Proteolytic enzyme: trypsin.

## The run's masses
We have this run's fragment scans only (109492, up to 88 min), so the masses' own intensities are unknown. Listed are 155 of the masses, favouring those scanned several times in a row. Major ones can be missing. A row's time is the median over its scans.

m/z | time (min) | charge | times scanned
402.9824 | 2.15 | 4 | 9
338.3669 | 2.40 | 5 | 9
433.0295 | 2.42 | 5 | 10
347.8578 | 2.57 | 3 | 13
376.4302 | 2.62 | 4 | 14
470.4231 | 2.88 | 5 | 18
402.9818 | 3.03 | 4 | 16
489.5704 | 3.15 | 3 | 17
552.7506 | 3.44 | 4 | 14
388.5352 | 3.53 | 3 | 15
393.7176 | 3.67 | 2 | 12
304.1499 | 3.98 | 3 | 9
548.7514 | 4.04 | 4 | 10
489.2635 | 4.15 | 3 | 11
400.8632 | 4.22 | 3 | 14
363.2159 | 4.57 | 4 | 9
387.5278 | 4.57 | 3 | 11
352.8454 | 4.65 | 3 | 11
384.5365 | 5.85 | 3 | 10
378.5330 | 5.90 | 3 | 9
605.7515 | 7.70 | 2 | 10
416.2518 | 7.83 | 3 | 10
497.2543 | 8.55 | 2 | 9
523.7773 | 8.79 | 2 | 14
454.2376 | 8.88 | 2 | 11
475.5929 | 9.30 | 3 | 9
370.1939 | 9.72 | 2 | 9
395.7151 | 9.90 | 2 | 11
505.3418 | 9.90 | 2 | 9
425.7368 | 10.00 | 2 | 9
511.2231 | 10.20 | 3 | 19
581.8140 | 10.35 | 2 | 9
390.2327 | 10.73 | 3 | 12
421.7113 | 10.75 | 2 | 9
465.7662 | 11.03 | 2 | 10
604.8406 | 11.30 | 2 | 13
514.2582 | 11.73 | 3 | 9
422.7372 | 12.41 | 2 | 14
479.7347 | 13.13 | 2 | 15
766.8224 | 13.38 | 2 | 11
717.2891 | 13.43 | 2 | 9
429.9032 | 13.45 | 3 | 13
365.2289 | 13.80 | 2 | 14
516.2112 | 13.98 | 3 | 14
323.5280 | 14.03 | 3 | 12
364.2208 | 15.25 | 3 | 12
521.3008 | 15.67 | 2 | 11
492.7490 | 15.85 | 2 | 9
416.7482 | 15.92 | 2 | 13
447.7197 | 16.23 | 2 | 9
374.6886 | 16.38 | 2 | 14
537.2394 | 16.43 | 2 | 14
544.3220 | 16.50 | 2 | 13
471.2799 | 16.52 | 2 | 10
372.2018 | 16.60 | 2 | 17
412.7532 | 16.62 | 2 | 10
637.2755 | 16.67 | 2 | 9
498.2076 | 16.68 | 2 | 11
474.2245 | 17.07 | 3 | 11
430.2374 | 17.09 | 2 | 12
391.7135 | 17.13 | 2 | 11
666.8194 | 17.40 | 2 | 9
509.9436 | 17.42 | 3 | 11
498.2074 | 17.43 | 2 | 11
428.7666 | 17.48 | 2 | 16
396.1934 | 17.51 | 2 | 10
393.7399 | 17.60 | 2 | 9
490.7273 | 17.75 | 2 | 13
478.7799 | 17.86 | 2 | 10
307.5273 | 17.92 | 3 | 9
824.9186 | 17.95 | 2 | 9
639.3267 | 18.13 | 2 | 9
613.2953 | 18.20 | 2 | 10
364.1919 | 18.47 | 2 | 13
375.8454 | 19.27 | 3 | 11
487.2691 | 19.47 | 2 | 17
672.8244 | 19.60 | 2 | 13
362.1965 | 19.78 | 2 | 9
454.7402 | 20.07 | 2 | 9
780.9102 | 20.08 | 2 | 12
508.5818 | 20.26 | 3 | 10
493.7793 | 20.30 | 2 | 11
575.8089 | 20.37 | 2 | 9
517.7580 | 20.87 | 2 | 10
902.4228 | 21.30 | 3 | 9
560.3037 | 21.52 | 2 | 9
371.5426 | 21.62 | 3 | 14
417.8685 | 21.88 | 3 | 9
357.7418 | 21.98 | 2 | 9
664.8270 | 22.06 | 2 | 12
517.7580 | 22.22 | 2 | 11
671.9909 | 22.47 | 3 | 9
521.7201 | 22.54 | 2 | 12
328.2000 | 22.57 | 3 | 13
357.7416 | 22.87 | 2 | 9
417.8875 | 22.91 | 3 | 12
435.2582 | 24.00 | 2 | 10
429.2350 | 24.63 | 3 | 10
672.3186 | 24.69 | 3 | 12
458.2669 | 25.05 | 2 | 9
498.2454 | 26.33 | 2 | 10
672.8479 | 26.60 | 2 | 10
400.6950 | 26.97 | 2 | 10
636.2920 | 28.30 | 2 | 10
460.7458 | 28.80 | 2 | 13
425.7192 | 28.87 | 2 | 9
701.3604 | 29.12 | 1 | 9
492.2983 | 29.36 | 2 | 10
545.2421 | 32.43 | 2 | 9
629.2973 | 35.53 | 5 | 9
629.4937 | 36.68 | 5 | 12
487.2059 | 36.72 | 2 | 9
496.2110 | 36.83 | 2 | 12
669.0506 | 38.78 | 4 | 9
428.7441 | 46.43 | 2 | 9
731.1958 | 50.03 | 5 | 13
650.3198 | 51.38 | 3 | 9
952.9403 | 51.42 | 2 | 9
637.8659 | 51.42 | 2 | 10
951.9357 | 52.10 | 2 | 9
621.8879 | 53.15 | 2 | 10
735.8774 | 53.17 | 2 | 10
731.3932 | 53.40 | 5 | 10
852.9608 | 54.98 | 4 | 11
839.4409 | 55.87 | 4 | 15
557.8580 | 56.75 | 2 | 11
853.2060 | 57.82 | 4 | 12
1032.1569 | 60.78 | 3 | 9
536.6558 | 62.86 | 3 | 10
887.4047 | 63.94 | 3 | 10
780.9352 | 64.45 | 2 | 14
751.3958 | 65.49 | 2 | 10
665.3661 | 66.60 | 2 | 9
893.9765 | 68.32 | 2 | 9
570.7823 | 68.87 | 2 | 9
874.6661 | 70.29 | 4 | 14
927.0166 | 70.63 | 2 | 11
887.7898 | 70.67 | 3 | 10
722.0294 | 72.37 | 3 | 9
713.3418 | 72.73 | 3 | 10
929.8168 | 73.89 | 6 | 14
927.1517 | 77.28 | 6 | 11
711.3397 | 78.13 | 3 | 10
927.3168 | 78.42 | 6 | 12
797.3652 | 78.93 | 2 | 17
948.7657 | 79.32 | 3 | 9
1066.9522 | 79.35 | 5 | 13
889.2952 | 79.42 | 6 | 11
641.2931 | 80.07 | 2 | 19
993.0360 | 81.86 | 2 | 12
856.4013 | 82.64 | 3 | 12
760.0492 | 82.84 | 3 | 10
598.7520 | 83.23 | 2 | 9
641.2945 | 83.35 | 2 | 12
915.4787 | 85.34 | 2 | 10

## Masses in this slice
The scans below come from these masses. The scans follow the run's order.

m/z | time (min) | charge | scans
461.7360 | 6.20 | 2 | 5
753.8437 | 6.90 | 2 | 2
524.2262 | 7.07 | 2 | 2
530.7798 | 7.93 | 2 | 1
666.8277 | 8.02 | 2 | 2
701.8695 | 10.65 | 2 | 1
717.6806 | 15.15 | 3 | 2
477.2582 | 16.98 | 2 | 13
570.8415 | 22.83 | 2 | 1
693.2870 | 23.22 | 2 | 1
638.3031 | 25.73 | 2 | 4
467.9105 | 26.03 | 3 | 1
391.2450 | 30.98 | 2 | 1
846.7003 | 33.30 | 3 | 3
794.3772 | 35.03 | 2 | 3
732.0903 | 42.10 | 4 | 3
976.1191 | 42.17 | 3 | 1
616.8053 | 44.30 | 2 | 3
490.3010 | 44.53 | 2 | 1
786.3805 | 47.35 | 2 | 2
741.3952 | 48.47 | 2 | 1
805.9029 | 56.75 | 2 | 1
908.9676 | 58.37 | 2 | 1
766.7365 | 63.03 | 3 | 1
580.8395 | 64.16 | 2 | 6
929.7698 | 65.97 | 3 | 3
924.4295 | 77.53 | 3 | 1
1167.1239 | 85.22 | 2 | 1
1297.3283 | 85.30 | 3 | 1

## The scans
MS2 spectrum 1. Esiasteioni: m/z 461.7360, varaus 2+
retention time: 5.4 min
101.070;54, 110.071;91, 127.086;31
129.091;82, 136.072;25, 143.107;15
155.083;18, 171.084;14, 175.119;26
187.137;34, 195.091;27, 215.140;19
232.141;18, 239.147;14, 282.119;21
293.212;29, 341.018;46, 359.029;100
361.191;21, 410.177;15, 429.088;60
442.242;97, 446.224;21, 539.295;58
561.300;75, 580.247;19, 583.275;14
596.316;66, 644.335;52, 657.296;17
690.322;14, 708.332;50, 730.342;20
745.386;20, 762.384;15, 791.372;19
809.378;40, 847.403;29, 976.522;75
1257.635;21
Rank 1: LTM[+15.9949]TVEGR
Estimated confidence: very high, 99%
Fragment ions: y1 (175.119), b2 (215.140), y2 (232.141), y4-H2O (442.242), y5 (561.300), y6-CH4SO (644.335), y6-H2O (690.322), y6 (708.332), b7-H2O (730.342), y7-CH4SO (745.386), y7-H2O (791.372), y7 (809.378)

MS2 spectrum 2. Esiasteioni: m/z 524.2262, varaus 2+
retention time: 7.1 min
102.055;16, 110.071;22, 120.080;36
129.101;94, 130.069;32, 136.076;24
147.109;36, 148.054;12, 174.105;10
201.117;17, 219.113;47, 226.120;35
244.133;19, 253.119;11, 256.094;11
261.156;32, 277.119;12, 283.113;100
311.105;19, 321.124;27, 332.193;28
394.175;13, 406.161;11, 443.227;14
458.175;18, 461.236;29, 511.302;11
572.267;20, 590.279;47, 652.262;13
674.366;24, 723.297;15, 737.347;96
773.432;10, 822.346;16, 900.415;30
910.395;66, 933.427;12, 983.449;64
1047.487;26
Rank 1: M[+15.9949]YFEEANK
Estimated confidence: very high, 99%
Fragment ions: E immonium (102.055), F immonium (120.080), y1-H2O (129.101), Y immonium (136.076), y2-NH3 (244.133), y2 (261.156), internal FE (277.119), a2 (283.113), b2 (311.105), y3 (332.193), b3-CH4SO (394.175), internal FEE (406.161), y4-H2O (443.227), b3 (458.175), y4 (461.236), y5-H2O (572.267), y5 (590.279), b5-CH4SO (652.262), b6-CH4SO (723.297), y6 (737.347), y7 (900.415)

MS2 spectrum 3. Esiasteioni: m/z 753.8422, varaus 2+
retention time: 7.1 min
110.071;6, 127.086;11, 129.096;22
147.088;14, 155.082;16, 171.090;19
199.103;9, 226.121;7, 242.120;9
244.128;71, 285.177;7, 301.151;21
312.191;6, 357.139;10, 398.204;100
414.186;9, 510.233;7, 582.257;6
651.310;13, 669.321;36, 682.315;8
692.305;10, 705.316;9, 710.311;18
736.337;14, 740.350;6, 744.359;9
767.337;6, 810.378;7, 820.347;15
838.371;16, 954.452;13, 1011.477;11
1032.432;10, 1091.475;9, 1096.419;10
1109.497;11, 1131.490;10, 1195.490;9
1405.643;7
Rank 1: TPIVEM[+15.9949]DGDEQTR
Estimated confidence: high, 90%
Fragment ions: b3 (312.191), b6-H2O (669.321), y6 (705.316), y7 (820.347), y9 (1096.419), y10-CH4SO (1131.490), y10 (1195.490), y12 (1405.643)

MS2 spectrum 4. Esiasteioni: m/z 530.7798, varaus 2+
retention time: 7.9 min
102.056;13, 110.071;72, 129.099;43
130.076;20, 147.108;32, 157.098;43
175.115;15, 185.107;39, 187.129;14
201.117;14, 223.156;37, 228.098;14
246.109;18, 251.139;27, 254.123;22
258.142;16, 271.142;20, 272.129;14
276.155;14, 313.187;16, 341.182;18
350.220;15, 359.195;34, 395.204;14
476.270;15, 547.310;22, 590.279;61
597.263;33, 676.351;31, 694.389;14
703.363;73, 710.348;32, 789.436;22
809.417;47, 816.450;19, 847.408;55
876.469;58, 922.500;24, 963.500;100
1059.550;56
Rank 1: PSSLEATVEK
Estimated confidence: very high, 99%
Fragment ions: E immonium (102.056), a2 (157.098), y2-H2O (258.142), y2 (276.155), y4 (476.270), y5 (547.310), y6 (676.351), y7 (789.436), y8 (876.469), y9 (963.500)

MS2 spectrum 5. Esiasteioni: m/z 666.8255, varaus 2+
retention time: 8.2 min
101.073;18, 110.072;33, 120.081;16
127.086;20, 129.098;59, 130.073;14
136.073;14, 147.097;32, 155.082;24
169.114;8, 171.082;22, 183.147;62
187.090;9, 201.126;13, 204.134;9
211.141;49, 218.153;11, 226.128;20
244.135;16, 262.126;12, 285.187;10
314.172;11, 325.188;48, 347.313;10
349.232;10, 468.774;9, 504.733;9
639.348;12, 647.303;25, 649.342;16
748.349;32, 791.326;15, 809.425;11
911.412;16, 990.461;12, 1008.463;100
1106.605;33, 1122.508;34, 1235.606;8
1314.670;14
Rank 1: PLNPYTGEQSAR
Estimated confidence: high, 90%
Fragment ions: Y immonium (136.073), a2 (183.147), b2 (211.141), b3 (325.188), y9++ (504.733), y6 (647.303), y7 (748.349), y8 (911.412), y9-H2O (990.461), y9 (1008.463), y10 (1122.508), y11 (1235.606)

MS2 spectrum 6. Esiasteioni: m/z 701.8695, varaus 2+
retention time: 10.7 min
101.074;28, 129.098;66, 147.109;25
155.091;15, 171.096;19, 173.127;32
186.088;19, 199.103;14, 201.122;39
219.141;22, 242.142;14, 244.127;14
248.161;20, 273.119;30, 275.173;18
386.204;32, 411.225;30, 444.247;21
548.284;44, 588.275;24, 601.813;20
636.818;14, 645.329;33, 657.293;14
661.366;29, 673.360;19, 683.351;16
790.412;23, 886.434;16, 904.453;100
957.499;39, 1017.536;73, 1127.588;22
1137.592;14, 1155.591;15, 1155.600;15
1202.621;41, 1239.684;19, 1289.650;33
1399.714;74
Rank 1: ISGQINELHYTK
Estimated confidence: very high, 98%
Fragment ions: a2 (173.127), internal GQ (186.088), b2 (201.122), y2 (248.161), internal SGQ (273.119), b4 (386.204), y3 (411.225), y4 (548.284), y10++ (601.813), y11-NH3++ (636.818), y11++ (645.329), y5 (661.366), y6 (790.412), y7-H2O (886.434), y7 (904.453), y8 (1017.536), y9-H2O (1127.588), y10 (1202.621), y11 (1289.650)

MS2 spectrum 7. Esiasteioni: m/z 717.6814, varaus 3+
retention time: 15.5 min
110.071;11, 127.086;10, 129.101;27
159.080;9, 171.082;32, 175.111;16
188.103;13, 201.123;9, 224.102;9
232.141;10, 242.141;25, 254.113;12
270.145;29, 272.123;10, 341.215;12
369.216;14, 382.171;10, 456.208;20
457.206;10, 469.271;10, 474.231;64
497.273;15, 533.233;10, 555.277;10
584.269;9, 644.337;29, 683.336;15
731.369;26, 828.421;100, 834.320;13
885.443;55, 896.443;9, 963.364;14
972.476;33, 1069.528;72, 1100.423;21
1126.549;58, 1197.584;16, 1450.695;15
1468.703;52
Rank 1: GEP[+15.9949]GVVGAP[+15.9949]GTAGPSGPSGLP[+15.9949]GER
Estimated confidence: moderate, 70%
Fragment ions: internal P[+15.9949]GV (270.145), a3 (272.123), internal P[+15.9949]GVV (369.216), b5 (456.208), y4-NH3 (457.206), y4 (474.231), internal P[+15.9949]GVVGA (497.273), b6 (555.277), y6 (644.337), b8 (683.336), y7 (731.369), y8 (828.421), y9 (885.443), y10 (972.476), y11 (1069.528), y12 (1126.549), y13 (1197.584), y16-H2O (1450.695), y16 (1468.703)

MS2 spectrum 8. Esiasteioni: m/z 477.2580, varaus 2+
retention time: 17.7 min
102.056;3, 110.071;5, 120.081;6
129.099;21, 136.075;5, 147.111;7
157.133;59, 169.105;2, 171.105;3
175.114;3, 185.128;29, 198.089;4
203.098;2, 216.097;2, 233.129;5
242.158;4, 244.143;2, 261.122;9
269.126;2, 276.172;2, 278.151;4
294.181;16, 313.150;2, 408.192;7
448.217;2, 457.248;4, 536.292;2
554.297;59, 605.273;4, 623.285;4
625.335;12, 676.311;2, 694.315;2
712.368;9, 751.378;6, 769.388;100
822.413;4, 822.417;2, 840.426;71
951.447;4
Rank 1: LAGSAPYFK
Estimated confidence: very high, 99%
Fragment ions: F immonium (120.081), Y immonium (136.075), y1 (147.111), a2 (157.133), b2 (185.128), internal AGS-H2O (198.089), internal AGS (216.097), internal PY-CO (233.129), internal PY (261.122), y2-H2O (276.172), y2 (294.181), internal GSAP (313.150), internal PYF (408.192), y3 (457.248), y4 (554.297), y5 (625.335), y6 (712.368), y7-H2O (751.378), y7 (769.388), y8-H2O (822.413), y8 (840.426)

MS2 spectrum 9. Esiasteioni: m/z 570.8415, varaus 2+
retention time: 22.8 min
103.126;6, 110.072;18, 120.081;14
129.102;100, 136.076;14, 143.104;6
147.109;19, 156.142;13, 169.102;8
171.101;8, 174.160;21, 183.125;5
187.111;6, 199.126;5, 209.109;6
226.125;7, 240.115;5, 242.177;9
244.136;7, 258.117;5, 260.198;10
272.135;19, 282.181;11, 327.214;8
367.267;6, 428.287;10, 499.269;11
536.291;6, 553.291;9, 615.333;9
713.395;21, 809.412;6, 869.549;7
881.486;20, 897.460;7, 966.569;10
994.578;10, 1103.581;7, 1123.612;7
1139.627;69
Rank 1: RN[+0.9840]QVTLPALK
Estimated confidence: very high, 99%
Fragment ions: y1-H2O (129.102), y2 (260.198), b2 (272.135), internal LPA (282.181), y4 (428.287), b4 (499.269), b6 (713.395), y8 (869.549), b8 (881.486), y9-H2O (966.569), b9 (994.578)

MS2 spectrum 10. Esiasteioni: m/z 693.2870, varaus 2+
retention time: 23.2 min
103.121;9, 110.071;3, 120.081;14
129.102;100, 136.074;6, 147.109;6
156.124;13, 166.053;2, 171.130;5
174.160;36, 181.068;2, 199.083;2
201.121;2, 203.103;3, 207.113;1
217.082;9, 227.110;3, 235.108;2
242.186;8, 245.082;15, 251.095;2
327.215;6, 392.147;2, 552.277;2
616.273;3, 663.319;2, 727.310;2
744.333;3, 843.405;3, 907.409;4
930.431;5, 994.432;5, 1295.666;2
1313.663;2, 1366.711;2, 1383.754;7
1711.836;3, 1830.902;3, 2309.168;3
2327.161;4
Rank 1: DEFSYQEM[+15.9949]IAH
Estimated confidence: very high, 99%
Fragment ions: H immonium (110.071), F immonium (120.081), Y immonium (136.074), a2 (217.082), y2 (227.110), b2 (245.082), b3 (392.147), y5-CH4SO (552.277), y5 (616.273), y6-NH3 (727.310), y6 (744.333), y7-CH4SO (843.405), y7 (907.409), y8-CH4SO (930.431), y8 (994.432)

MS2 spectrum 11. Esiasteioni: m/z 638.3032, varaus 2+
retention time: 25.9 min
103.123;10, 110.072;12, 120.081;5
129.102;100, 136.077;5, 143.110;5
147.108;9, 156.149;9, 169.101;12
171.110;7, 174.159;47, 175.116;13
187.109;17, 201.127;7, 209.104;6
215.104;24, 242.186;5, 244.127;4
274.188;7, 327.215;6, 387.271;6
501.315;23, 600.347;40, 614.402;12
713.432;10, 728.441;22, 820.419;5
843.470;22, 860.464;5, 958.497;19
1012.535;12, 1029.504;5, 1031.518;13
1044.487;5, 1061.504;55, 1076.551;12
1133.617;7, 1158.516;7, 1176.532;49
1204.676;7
Rank 1: VDCDDNINLVR
Estimated confidence: very high, 99%
Fragment ions: a2 (187.109), b2 (215.104), y2 (274.188), y3 (387.271), y4 (501.315), y5 (614.402), y6 (728.441), y7 (843.470), y8 (958.497), y9-NH3 (1044.487), y9 (1061.504), y10-H2O (1158.516), y10 (1176.532)

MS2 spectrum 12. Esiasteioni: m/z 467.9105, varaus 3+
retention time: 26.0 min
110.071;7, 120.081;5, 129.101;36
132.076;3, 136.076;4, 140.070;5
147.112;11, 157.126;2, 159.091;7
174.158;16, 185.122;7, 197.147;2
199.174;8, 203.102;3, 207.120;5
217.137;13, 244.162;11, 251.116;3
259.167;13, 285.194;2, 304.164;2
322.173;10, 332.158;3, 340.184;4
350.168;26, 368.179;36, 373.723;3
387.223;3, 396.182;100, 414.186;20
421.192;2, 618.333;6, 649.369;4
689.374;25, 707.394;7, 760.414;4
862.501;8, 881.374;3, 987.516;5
Rank 1: no confident match

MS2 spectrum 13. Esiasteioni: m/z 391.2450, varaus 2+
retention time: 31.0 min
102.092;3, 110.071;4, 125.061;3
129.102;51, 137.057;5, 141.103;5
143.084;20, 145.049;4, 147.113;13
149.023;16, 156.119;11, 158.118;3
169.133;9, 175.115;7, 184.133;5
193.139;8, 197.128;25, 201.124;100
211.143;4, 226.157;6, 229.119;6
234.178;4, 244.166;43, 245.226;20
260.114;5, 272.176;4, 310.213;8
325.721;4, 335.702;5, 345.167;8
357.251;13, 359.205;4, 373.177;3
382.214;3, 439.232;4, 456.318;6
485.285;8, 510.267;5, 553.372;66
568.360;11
Rank 1: DIPVLPK
Estimated confidence: high, 90%
Fragment ions: y1-H2O (129.102), y1 (147.113), internal PV-CO (169.133), internal PV (197.128), a2 (201.124), internal IP (211.143), y2-H2O (226.157), b2 (229.119), y2 (244.166), internal IPV (310.213), y3 (357.251), y4 (456.318), y5 (553.372)

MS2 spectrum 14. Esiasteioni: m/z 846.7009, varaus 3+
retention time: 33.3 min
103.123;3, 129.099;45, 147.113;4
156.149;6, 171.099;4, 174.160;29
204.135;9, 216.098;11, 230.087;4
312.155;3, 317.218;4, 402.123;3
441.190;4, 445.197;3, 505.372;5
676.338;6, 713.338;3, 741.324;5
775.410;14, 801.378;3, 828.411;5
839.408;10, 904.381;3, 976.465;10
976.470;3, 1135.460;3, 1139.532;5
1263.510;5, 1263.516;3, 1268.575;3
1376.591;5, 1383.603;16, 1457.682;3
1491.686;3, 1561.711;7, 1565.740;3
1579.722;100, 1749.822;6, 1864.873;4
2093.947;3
Rank 1: TNNDNDDGIPVDEYHYCQQLGK
Estimated confidence: very high, 99%
Fragment ions: y1 (147.113), y2 (204.135), b2 (216.098), internal PVD (312.155), y3 (317.218), internal NDDG (402.123), y6 (676.338), internal PVDEYH (741.324), y7 (839.408), y8 (976.465), y9 (1139.532), y10 (1268.575), y11 (1383.603), y13-H2O (1561.711), y13 (1579.722), y15 (1749.822), y16 (1864.873), y18 (2093.947)

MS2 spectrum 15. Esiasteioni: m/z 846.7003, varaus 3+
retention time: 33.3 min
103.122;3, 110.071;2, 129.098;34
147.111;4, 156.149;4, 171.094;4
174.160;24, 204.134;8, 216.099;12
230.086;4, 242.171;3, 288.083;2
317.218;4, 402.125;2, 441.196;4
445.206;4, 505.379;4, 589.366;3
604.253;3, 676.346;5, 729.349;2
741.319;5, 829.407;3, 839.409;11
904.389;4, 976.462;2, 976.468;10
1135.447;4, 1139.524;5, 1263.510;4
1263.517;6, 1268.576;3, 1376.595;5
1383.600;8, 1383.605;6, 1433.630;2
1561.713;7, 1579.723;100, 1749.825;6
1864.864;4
The same precursor as scan 14 and at about the same time. Recurring here: scan 14's y7, y8, y9, y10, y11, y13, y15 and y16.
Rank 1: TNNDNDDGIPVDEYHYCQQLGK
Estimated confidence: very high, 99%
Fragment ions: H immonium (110.071), y1 (147.111), y2 (204.134), b2 (216.099), internal DDG (288.083), y3 (317.218), internal NDDG (402.125), internal PVDE (441.196), y6 (676.346), internal PVDEYH (741.319), y7 (839.409), y8 (976.468), y9 (1139.524), y10 (1268.576), y11 (1383.600), y13-H2O (1561.713), y13 (1579.723), y15 (1749.825), y16 (1864.864)

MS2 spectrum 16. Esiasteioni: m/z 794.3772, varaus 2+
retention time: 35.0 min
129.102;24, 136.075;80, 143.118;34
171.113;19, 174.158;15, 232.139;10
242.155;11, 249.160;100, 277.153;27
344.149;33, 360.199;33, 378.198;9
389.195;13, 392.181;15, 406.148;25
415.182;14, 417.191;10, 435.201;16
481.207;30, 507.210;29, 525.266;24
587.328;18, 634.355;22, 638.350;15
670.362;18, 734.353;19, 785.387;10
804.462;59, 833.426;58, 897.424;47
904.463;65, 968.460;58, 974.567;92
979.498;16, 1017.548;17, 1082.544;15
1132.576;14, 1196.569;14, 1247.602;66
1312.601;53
Rank 1: YIDDLAYM[+15.9949]NIGAGR
Estimated confidence: very high, 99%
Fragment ions: Y immonium (136.075), y2 (232.139), a2 (249.160), b2 (277.153), y4 (360.199), b3 (392.181), internal DDLA (415.182), b4 (507.210), y6 (587.328), y7-CH4SO (670.362), y7 (734.353), y8-CH4SO (833.426), y8 (897.424), y9-CH4SO (904.463), y9 (968.460), y10-CH4SO (1017.548), y11-CH4SO (1132.576), y11 (1196.569), y12-CH4SO (1247.602)

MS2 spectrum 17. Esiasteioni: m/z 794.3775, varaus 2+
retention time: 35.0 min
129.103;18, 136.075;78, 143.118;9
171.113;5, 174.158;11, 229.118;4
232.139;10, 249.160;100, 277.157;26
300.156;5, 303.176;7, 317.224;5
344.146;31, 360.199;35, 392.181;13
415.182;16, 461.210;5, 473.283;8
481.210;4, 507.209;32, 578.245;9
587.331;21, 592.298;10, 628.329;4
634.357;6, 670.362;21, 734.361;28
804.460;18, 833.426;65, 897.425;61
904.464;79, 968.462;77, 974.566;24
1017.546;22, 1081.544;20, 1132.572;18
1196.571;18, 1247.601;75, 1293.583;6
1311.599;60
Same precursor as scan 16 and at about the same time. The peaks in common include scan 16's b4, y2, y4, y6, y7, y8, y9 and y11.
Rank 1: YIDDLAYM[+15.9949]NIGAGR
Estimated confidence: very high, 99%
Fragment ions: Y immonium (136.075), internal IG-CO (143.118), internal IG (171.113), internal ID (229.118), y2 (232.139), a2 (249.160), b2 (277.157), internal DLA (300.156), y3 (303.176), internal IDD (344.146), y4 (360.199), b3 (392.181), internal DDLA (415.182), y5 (473.283), b4 (507.209), y6 (587.331), y7-CH4SO (670.362), y7 (734.361), y8-CH4SO (833.426), y8 (897.425), y9-CH4SO (904.464), y9 (968.462), y10-CH4SO (1017.546), y10 (1081.544), y11-CH4SO (1132.572), y11 (1196.571), y12-CH4SO (1247.601), y12-H2O (1293.583), y12 (1311.599)

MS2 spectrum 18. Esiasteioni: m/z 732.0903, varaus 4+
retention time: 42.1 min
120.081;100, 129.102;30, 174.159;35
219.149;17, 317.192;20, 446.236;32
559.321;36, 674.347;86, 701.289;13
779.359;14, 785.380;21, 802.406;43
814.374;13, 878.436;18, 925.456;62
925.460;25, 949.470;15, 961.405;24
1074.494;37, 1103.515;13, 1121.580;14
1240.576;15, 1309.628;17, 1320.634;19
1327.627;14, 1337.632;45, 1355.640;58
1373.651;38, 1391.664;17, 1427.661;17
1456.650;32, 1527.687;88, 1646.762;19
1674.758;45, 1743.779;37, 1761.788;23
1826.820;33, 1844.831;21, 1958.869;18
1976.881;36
Rank 1: FVQDAHELYHSEAFSTNFQDLEAAR
Estimated confidence: very high, 99%
Fragment ions: F immonium (120.081), a2 (219.149), y3 (317.192), y4 (446.236), y5 (559.321), y6 (674.347), y7-NH3 (785.380), y7 (802.406), y8 (949.470), b9 (1103.515), b10 (1240.576), b12 (1456.650), b13 (1527.687), a14 (1646.762), b14 (1674.758), b15-H2O (1743.779), b15 (1761.788), b16-H2O (1844.831), b17-H2O (1958.869), b17 (1976.881)

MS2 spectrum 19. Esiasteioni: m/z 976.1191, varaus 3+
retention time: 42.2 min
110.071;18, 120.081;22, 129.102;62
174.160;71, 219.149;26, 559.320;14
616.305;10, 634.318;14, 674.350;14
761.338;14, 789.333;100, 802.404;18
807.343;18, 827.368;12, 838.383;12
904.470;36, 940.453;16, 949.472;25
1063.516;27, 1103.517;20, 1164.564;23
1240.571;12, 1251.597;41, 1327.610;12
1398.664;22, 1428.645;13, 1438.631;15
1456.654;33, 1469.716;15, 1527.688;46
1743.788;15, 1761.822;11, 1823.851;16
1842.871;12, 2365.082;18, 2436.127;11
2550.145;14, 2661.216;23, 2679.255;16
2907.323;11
Rank 1: FVQDAHELYHSEAFSTNFQDLEAAR selected as M+1
Estimated confidence: very high, 99%
Fragment ions: H immonium (110.071), F immonium (120.081), a2 (219.149), y5 (559.320), y6 (674.350), y7 (802.404), b7 (827.368), b8 (940.453), y8 (949.472), y9 (1063.516), b9 (1103.517), y10 (1164.564), b10 (1240.571), y11 (1251.597), b11 (1327.610), y12 (1398.664), b12-H2O (1438.631), b12 (1456.654), y13 (1469.716), b13 (1527.688), b15-H2O (1743.788), y20 (2365.082), y21 (2436.127), y23-H2O (2661.216)

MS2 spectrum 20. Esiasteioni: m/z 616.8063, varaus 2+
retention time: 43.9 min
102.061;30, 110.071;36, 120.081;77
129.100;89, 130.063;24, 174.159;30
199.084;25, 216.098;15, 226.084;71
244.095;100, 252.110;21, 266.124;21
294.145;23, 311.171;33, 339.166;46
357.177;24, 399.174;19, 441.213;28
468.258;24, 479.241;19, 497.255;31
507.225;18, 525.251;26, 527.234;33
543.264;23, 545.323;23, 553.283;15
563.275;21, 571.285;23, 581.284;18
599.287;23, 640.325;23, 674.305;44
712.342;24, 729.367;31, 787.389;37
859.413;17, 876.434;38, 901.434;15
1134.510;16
Rank 1: ENLFFNHQLA
Estimated confidence: high, 85%
Fragment ions: H immonium (110.071), F immonium (120.081), a2 (216.098), b2-H2O (226.084), b2 (244.095), internal NH (252.110), internal HQ (266.124), b3-H2O (339.166), b3 (357.177), internal FNH (399.174), y4 (468.258), b8-NH3++ (507.225), internal FNHQ (527.234), b9-H2O++ (563.275), y6-NH3 (712.342), y6 (729.367), y7-NH3 (859.413), y7 (876.434)

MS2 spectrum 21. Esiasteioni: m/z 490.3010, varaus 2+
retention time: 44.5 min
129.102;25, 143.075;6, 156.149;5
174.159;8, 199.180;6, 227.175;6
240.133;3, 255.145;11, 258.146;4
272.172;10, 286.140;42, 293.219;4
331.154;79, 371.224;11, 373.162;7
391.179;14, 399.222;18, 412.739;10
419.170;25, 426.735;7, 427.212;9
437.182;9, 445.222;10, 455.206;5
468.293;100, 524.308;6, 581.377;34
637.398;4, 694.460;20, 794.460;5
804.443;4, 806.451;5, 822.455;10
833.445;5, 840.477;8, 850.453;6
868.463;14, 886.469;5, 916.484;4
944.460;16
Rank 1: GDLLIPVPR
Estimated confidence: very high, 99%
Fragment ions: internal LL-CO (199.180), internal LL (227.175), y2-NH3 (255.145), a3 (258.146), y2 (272.172), b3 (286.140), b4 (399.222), y4 (468.293), y5 (581.377), y6 (694.460)

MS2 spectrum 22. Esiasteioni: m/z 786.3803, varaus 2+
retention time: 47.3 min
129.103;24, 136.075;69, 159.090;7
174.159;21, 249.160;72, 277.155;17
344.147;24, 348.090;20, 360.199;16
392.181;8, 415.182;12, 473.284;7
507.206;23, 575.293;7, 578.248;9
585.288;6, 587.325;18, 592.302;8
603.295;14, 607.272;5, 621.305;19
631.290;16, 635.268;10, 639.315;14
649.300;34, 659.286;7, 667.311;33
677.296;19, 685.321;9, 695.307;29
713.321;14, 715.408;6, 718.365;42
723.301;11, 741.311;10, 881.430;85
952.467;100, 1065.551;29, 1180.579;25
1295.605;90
Compared with scan 16, the neutral mass is about 15.99 Da lighter. Recurring here: scan 16's b2, b3, b4, y4 and y6. Shifted by that mass: scan 16's y7 to 718.365, y8 to 881.430, y9 to 952.467, y11 to 1180.579.
Rank 1: YIDDLAYMNIGAGR
Estimated confidence: very high, 99%
Fragment ions: Y immonium (136.075), a2 (249.160), b2 (277.155), internal IDD (344.147), y4 (360.199), b3 (392.181), internal DDLA (415.182), y5 (473.284), b4 (507.206), y6 (587.325), y7 (718.365), y8 (881.430), y9 (952.467), y10 (1065.551), y11 (1180.579), y12 (1295.605)

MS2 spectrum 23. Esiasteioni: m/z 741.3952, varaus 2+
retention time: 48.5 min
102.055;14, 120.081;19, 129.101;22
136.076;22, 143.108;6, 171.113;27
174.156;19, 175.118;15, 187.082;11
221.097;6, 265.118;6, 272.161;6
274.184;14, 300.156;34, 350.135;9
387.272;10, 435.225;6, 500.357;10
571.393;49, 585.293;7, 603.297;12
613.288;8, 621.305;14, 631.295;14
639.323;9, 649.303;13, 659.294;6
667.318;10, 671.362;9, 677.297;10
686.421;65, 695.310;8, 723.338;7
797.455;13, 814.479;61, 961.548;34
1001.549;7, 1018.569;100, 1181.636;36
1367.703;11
Rank 1: ISDFGFKVVDPTR selected as M+1
Estimated confidence: moderate, 80%
Fragment ions: F immonium (120.081), y1 (175.118), internal SDF (350.135), b6-H2O (649.303), b6 (667.318), y7-NH3 (797.455), y7 (814.479), y8 (961.548), y9-NH3 (1001.549), y9 (1018.569), y12 (1367.703)

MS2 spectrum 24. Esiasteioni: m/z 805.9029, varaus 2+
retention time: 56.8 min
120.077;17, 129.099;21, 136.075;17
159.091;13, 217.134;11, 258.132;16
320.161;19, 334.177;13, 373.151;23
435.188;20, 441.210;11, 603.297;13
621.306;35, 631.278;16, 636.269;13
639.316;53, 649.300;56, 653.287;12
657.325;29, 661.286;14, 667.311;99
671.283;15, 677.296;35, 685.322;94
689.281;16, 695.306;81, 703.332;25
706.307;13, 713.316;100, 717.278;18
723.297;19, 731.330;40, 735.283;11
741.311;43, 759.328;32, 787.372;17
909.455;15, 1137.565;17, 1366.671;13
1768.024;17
Rank 1: FPTQDLYDELIEK
Estimated confidence: low, 60%
Fragment ions: Y immonium (136.075), a2 (217.134), b6-NH3 (685.322), y7 (909.455), y9 (1137.565), y11 (1366.671)

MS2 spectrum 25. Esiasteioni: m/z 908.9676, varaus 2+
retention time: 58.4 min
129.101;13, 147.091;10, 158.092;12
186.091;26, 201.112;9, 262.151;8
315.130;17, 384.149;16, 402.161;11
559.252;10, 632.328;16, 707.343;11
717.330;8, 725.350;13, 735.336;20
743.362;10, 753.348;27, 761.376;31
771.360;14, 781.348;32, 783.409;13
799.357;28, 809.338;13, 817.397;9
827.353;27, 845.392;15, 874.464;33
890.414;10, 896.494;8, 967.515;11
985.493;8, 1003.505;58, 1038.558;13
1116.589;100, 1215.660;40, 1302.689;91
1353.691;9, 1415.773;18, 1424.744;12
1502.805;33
Rank 1: NAESLSVLEIEQEISR
Estimated confidence: very high, 99%
Fragment ions: a2 (158.092), y2 (262.151), b3 (315.130), b4-H2O (384.149), b4 (402.161), y6-H2O (743.362), y6 (761.376), y7 (874.464), y8-H2O (985.493), y8 (1003.505), y9 (1116.589), y10 (1215.660), y11 (1302.689), y12 (1415.773), y13 (1502.805)

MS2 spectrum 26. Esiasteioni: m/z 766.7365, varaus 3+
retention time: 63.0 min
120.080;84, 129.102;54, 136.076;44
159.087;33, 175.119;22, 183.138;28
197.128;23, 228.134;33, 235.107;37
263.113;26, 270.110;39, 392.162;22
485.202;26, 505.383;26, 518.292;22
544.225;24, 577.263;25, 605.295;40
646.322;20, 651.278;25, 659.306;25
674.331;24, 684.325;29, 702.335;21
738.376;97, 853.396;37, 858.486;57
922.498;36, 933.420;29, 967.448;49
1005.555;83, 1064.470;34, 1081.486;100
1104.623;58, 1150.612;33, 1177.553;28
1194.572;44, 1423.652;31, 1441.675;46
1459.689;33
Rank 1: WGLKPYLFVLNNDGYTIER
Estimated confidence: very high, 99%
Fragment ions: F immonium (120.080), Y immonium (136.076), y1 (175.119), internal LN (228.134), y4 (518.292), y6 (738.376), y7 (853.396), b7 (858.486), y8 (967.448), b8 (1005.555), y9-NH3 (1064.470), y9 (1081.486), b9 (1104.623), y10-NH3 (1177.553), y10 (1194.572)

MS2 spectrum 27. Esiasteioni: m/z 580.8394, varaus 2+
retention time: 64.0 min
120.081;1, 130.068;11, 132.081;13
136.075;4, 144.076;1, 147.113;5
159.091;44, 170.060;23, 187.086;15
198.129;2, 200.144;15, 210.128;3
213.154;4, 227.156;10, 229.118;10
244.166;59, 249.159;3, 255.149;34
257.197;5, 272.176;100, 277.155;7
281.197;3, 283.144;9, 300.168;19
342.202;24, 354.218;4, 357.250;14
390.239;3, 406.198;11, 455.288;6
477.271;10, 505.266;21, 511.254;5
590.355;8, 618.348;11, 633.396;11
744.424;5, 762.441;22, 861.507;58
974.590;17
Rank 1: WIVELYLPK
Estimated confidence: very high, 99%
Fragment ions: Y immonium (136.075), y1 (147.113), W immonium (159.091), internal VE (229.118), y2 (244.166), internal LY-CO (249.159), a2 (272.176), internal LY (277.155), b2 (300.168), internal IVE (342.202), y3 (357.250), internal LYL (390.239), internal ELY (406.198), internal IVEL (455.288), internal VELY (505.266), y5 (633.396), y6-H2O (744.424), y6 (762.441), y7 (861.507), y8 (974.590)

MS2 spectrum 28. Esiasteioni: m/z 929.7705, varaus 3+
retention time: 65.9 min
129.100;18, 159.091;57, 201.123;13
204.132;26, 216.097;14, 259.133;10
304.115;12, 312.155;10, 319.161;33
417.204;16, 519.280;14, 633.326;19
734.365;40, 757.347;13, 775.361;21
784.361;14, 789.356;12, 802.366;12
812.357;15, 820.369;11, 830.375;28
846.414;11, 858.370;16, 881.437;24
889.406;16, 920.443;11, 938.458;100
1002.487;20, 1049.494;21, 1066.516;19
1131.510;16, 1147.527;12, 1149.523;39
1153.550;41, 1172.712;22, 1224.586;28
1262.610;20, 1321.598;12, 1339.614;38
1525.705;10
Rank 1: ISESPNFGGIM[+15.9949]LWDASQGFTNTVDGK
Estimated confidence: very high, 99%
Fragment ions: W immonium (159.091), b2 (201.123), y2 (204.132), internal SQ (216.097), internal SES (304.115), b3-H2O (312.155), y3 (319.161), y5 (519.280), y6 (633.326), y7 (734.365), b7-H2O (757.347), b7 (775.361), y8 (881.437), b9 (889.406), y9-H2O (920.443), y9 (938.458), b10 (1002.487), y10-NH3 (1049.494), y10 (1066.516), b11-H2O (1131.510), b11 (1149.523), y11 (1153.550), y12 (1224.586), b12 (1262.610), y13-H2O (1321.598), y13 (1339.614), y14 (1525.705)

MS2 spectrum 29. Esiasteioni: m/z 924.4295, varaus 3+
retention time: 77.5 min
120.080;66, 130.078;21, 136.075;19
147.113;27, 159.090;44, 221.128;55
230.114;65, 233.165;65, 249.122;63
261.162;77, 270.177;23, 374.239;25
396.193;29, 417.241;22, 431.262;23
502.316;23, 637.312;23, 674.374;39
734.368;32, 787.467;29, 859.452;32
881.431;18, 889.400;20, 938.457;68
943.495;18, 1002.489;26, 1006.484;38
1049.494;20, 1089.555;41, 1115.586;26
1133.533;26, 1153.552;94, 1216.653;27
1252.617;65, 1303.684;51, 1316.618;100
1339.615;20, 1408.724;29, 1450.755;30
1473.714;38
Compared with scan 28, this peptide measures about 16.02 Da lighter. Recurring here: scan 28's b9, b10, y7, y8, y9, y11 and y13.
Rank 1: ISESPNFGGIMLWDASQGFTNTVDGK
Estimated confidence: high, 90%
Fragment ions: F immonium (120.080), y1 (147.113), W immonium (159.090), y7 (734.368), y8 (881.431), b9 (889.400), y9 (938.457), b10 (1002.489), y10-NH3 (1049.494), b11 (1133.533), y11 (1153.552), y13 (1339.615)

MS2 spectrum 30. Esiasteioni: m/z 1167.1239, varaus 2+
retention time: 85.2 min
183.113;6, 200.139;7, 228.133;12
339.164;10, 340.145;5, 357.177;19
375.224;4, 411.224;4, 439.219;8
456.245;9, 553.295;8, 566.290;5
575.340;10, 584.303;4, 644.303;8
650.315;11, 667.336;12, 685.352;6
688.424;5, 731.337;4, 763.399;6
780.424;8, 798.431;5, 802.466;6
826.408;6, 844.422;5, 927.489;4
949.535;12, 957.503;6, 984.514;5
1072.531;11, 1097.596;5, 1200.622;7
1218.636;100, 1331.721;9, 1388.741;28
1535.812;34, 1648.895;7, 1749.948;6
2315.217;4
Rank 1: QVEVQTIFGLPGDFNLSLLDK
Estimated confidence: very high, 99%
Fragment ions: a2 (200.139), b2 (228.133), b3-H2O (339.164), b3 (357.177), y3 (375.224), b4-NH3 (439.219), b4 (456.245), b5-H2O (566.290), y5 (575.340), b5 (584.303), internal PGDFNL (644.303), b6-H2O (667.336), b6 (685.352), y6 (688.424), b7-H2O (780.424), b7 (798.431), y7 (802.466), b8-H2O (927.489), y8 (949.535), b9-H2O (984.514), b10-H2O (1097.596), y11-H2O (1200.622), y11 (1218.636), y12 (1331.721), y13 (1388.741), y14 (1535.812), y15 (1648.895), y16 (1749.948)

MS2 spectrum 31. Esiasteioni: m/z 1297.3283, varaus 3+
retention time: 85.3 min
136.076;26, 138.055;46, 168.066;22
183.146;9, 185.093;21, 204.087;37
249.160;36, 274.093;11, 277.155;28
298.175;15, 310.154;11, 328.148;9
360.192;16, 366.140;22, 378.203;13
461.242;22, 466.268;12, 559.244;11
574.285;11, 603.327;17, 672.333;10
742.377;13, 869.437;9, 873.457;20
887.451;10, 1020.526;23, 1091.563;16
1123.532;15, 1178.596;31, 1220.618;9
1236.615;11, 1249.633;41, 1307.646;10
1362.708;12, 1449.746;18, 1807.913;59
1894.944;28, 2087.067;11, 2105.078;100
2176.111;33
Rank 1: LYTTPETVFSVYEALAPISPNFSIASAFGNVHGVYK
Estimated confidence: high, 90%
Fragment ions: Y immonium (136.076), internal SP (185.093), a2 (249.160), b2 (277.155), internal PIS (298.175), internal TPE (328.148), b3-H2O (360.192), b3 (378.203), b4-H2O (461.242), y4 (466.268), internal PETVF (574.285), y5 (603.327), y8 (873.457), b8-H2O (887.451), y9 (1020.526), y10 (1091.563), y11 (1178.596), b11-H2O (1220.618), y12 (1249.633), y13 (1362.708), y14 (1449.746), y17 (1807.913), y18 (1894.944), y20-H2O (2087.067), y20 (2105.078), y21 (2176.111)

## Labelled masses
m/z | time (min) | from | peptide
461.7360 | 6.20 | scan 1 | LTM[+15.9949]TVEGR
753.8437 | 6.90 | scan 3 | TPIVEM[+15.9949]DGDEQTR
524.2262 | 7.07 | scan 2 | M[+15.9949]YFEEANK
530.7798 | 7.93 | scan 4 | PSSLEATVEK
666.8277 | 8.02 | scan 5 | PLNPYTGEQSAR
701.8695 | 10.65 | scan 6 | ISGQINELHYTK
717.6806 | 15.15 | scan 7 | GEP[+15.9949]GVVGAP[+15.9949]GTAGPSGPSGLP[+15.9949]GER (uncertain)
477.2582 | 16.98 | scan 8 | LAGSAPYFK
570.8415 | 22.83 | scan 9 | RN[+0.9840]QVTLPALK
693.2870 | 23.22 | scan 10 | DEFSYQEM[+15.9949]IAH
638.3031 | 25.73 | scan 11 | VDCDDNINLVR
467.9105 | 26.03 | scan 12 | no label
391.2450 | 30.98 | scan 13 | DIPVLPK
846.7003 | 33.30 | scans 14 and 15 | TNNDNDDGIPVDEYHYCQQLGK
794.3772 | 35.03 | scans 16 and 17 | YIDDLAYM[+15.9949]NIGAGR
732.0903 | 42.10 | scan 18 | FVQDAHELYHSEAFSTNFQDLEAAR
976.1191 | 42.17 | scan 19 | FVQDAHELYHSEAFSTNFQDLEAAR selected as M+1
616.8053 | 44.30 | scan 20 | ENLFFNHQLA
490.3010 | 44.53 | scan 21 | GDLLIPVPR
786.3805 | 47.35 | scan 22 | YIDDLAYMNIGAGR
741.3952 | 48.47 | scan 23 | ISDFGFKVVDPTR selected as M+1 (uncertain)
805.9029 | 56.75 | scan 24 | FPTQDLYDELIEK (uncertain)
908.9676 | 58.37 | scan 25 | NAESLSVLEIEQEISR
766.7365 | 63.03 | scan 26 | WGLKPYLFVLNNDGYTIER
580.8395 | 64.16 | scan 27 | WIVELYLPK
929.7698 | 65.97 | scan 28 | ISESPNFGGIM[+15.9949]LWDASQGFTNTVDGK
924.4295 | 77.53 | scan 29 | ISESPNFGGIMLWDASQGFTNTVDGK
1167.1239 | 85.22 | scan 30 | QVEVQTIFGLPGDFNLSLLDK
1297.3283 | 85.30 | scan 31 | LYTTPETVFSVYEALAPISPNFSIASAFGNVHGVYK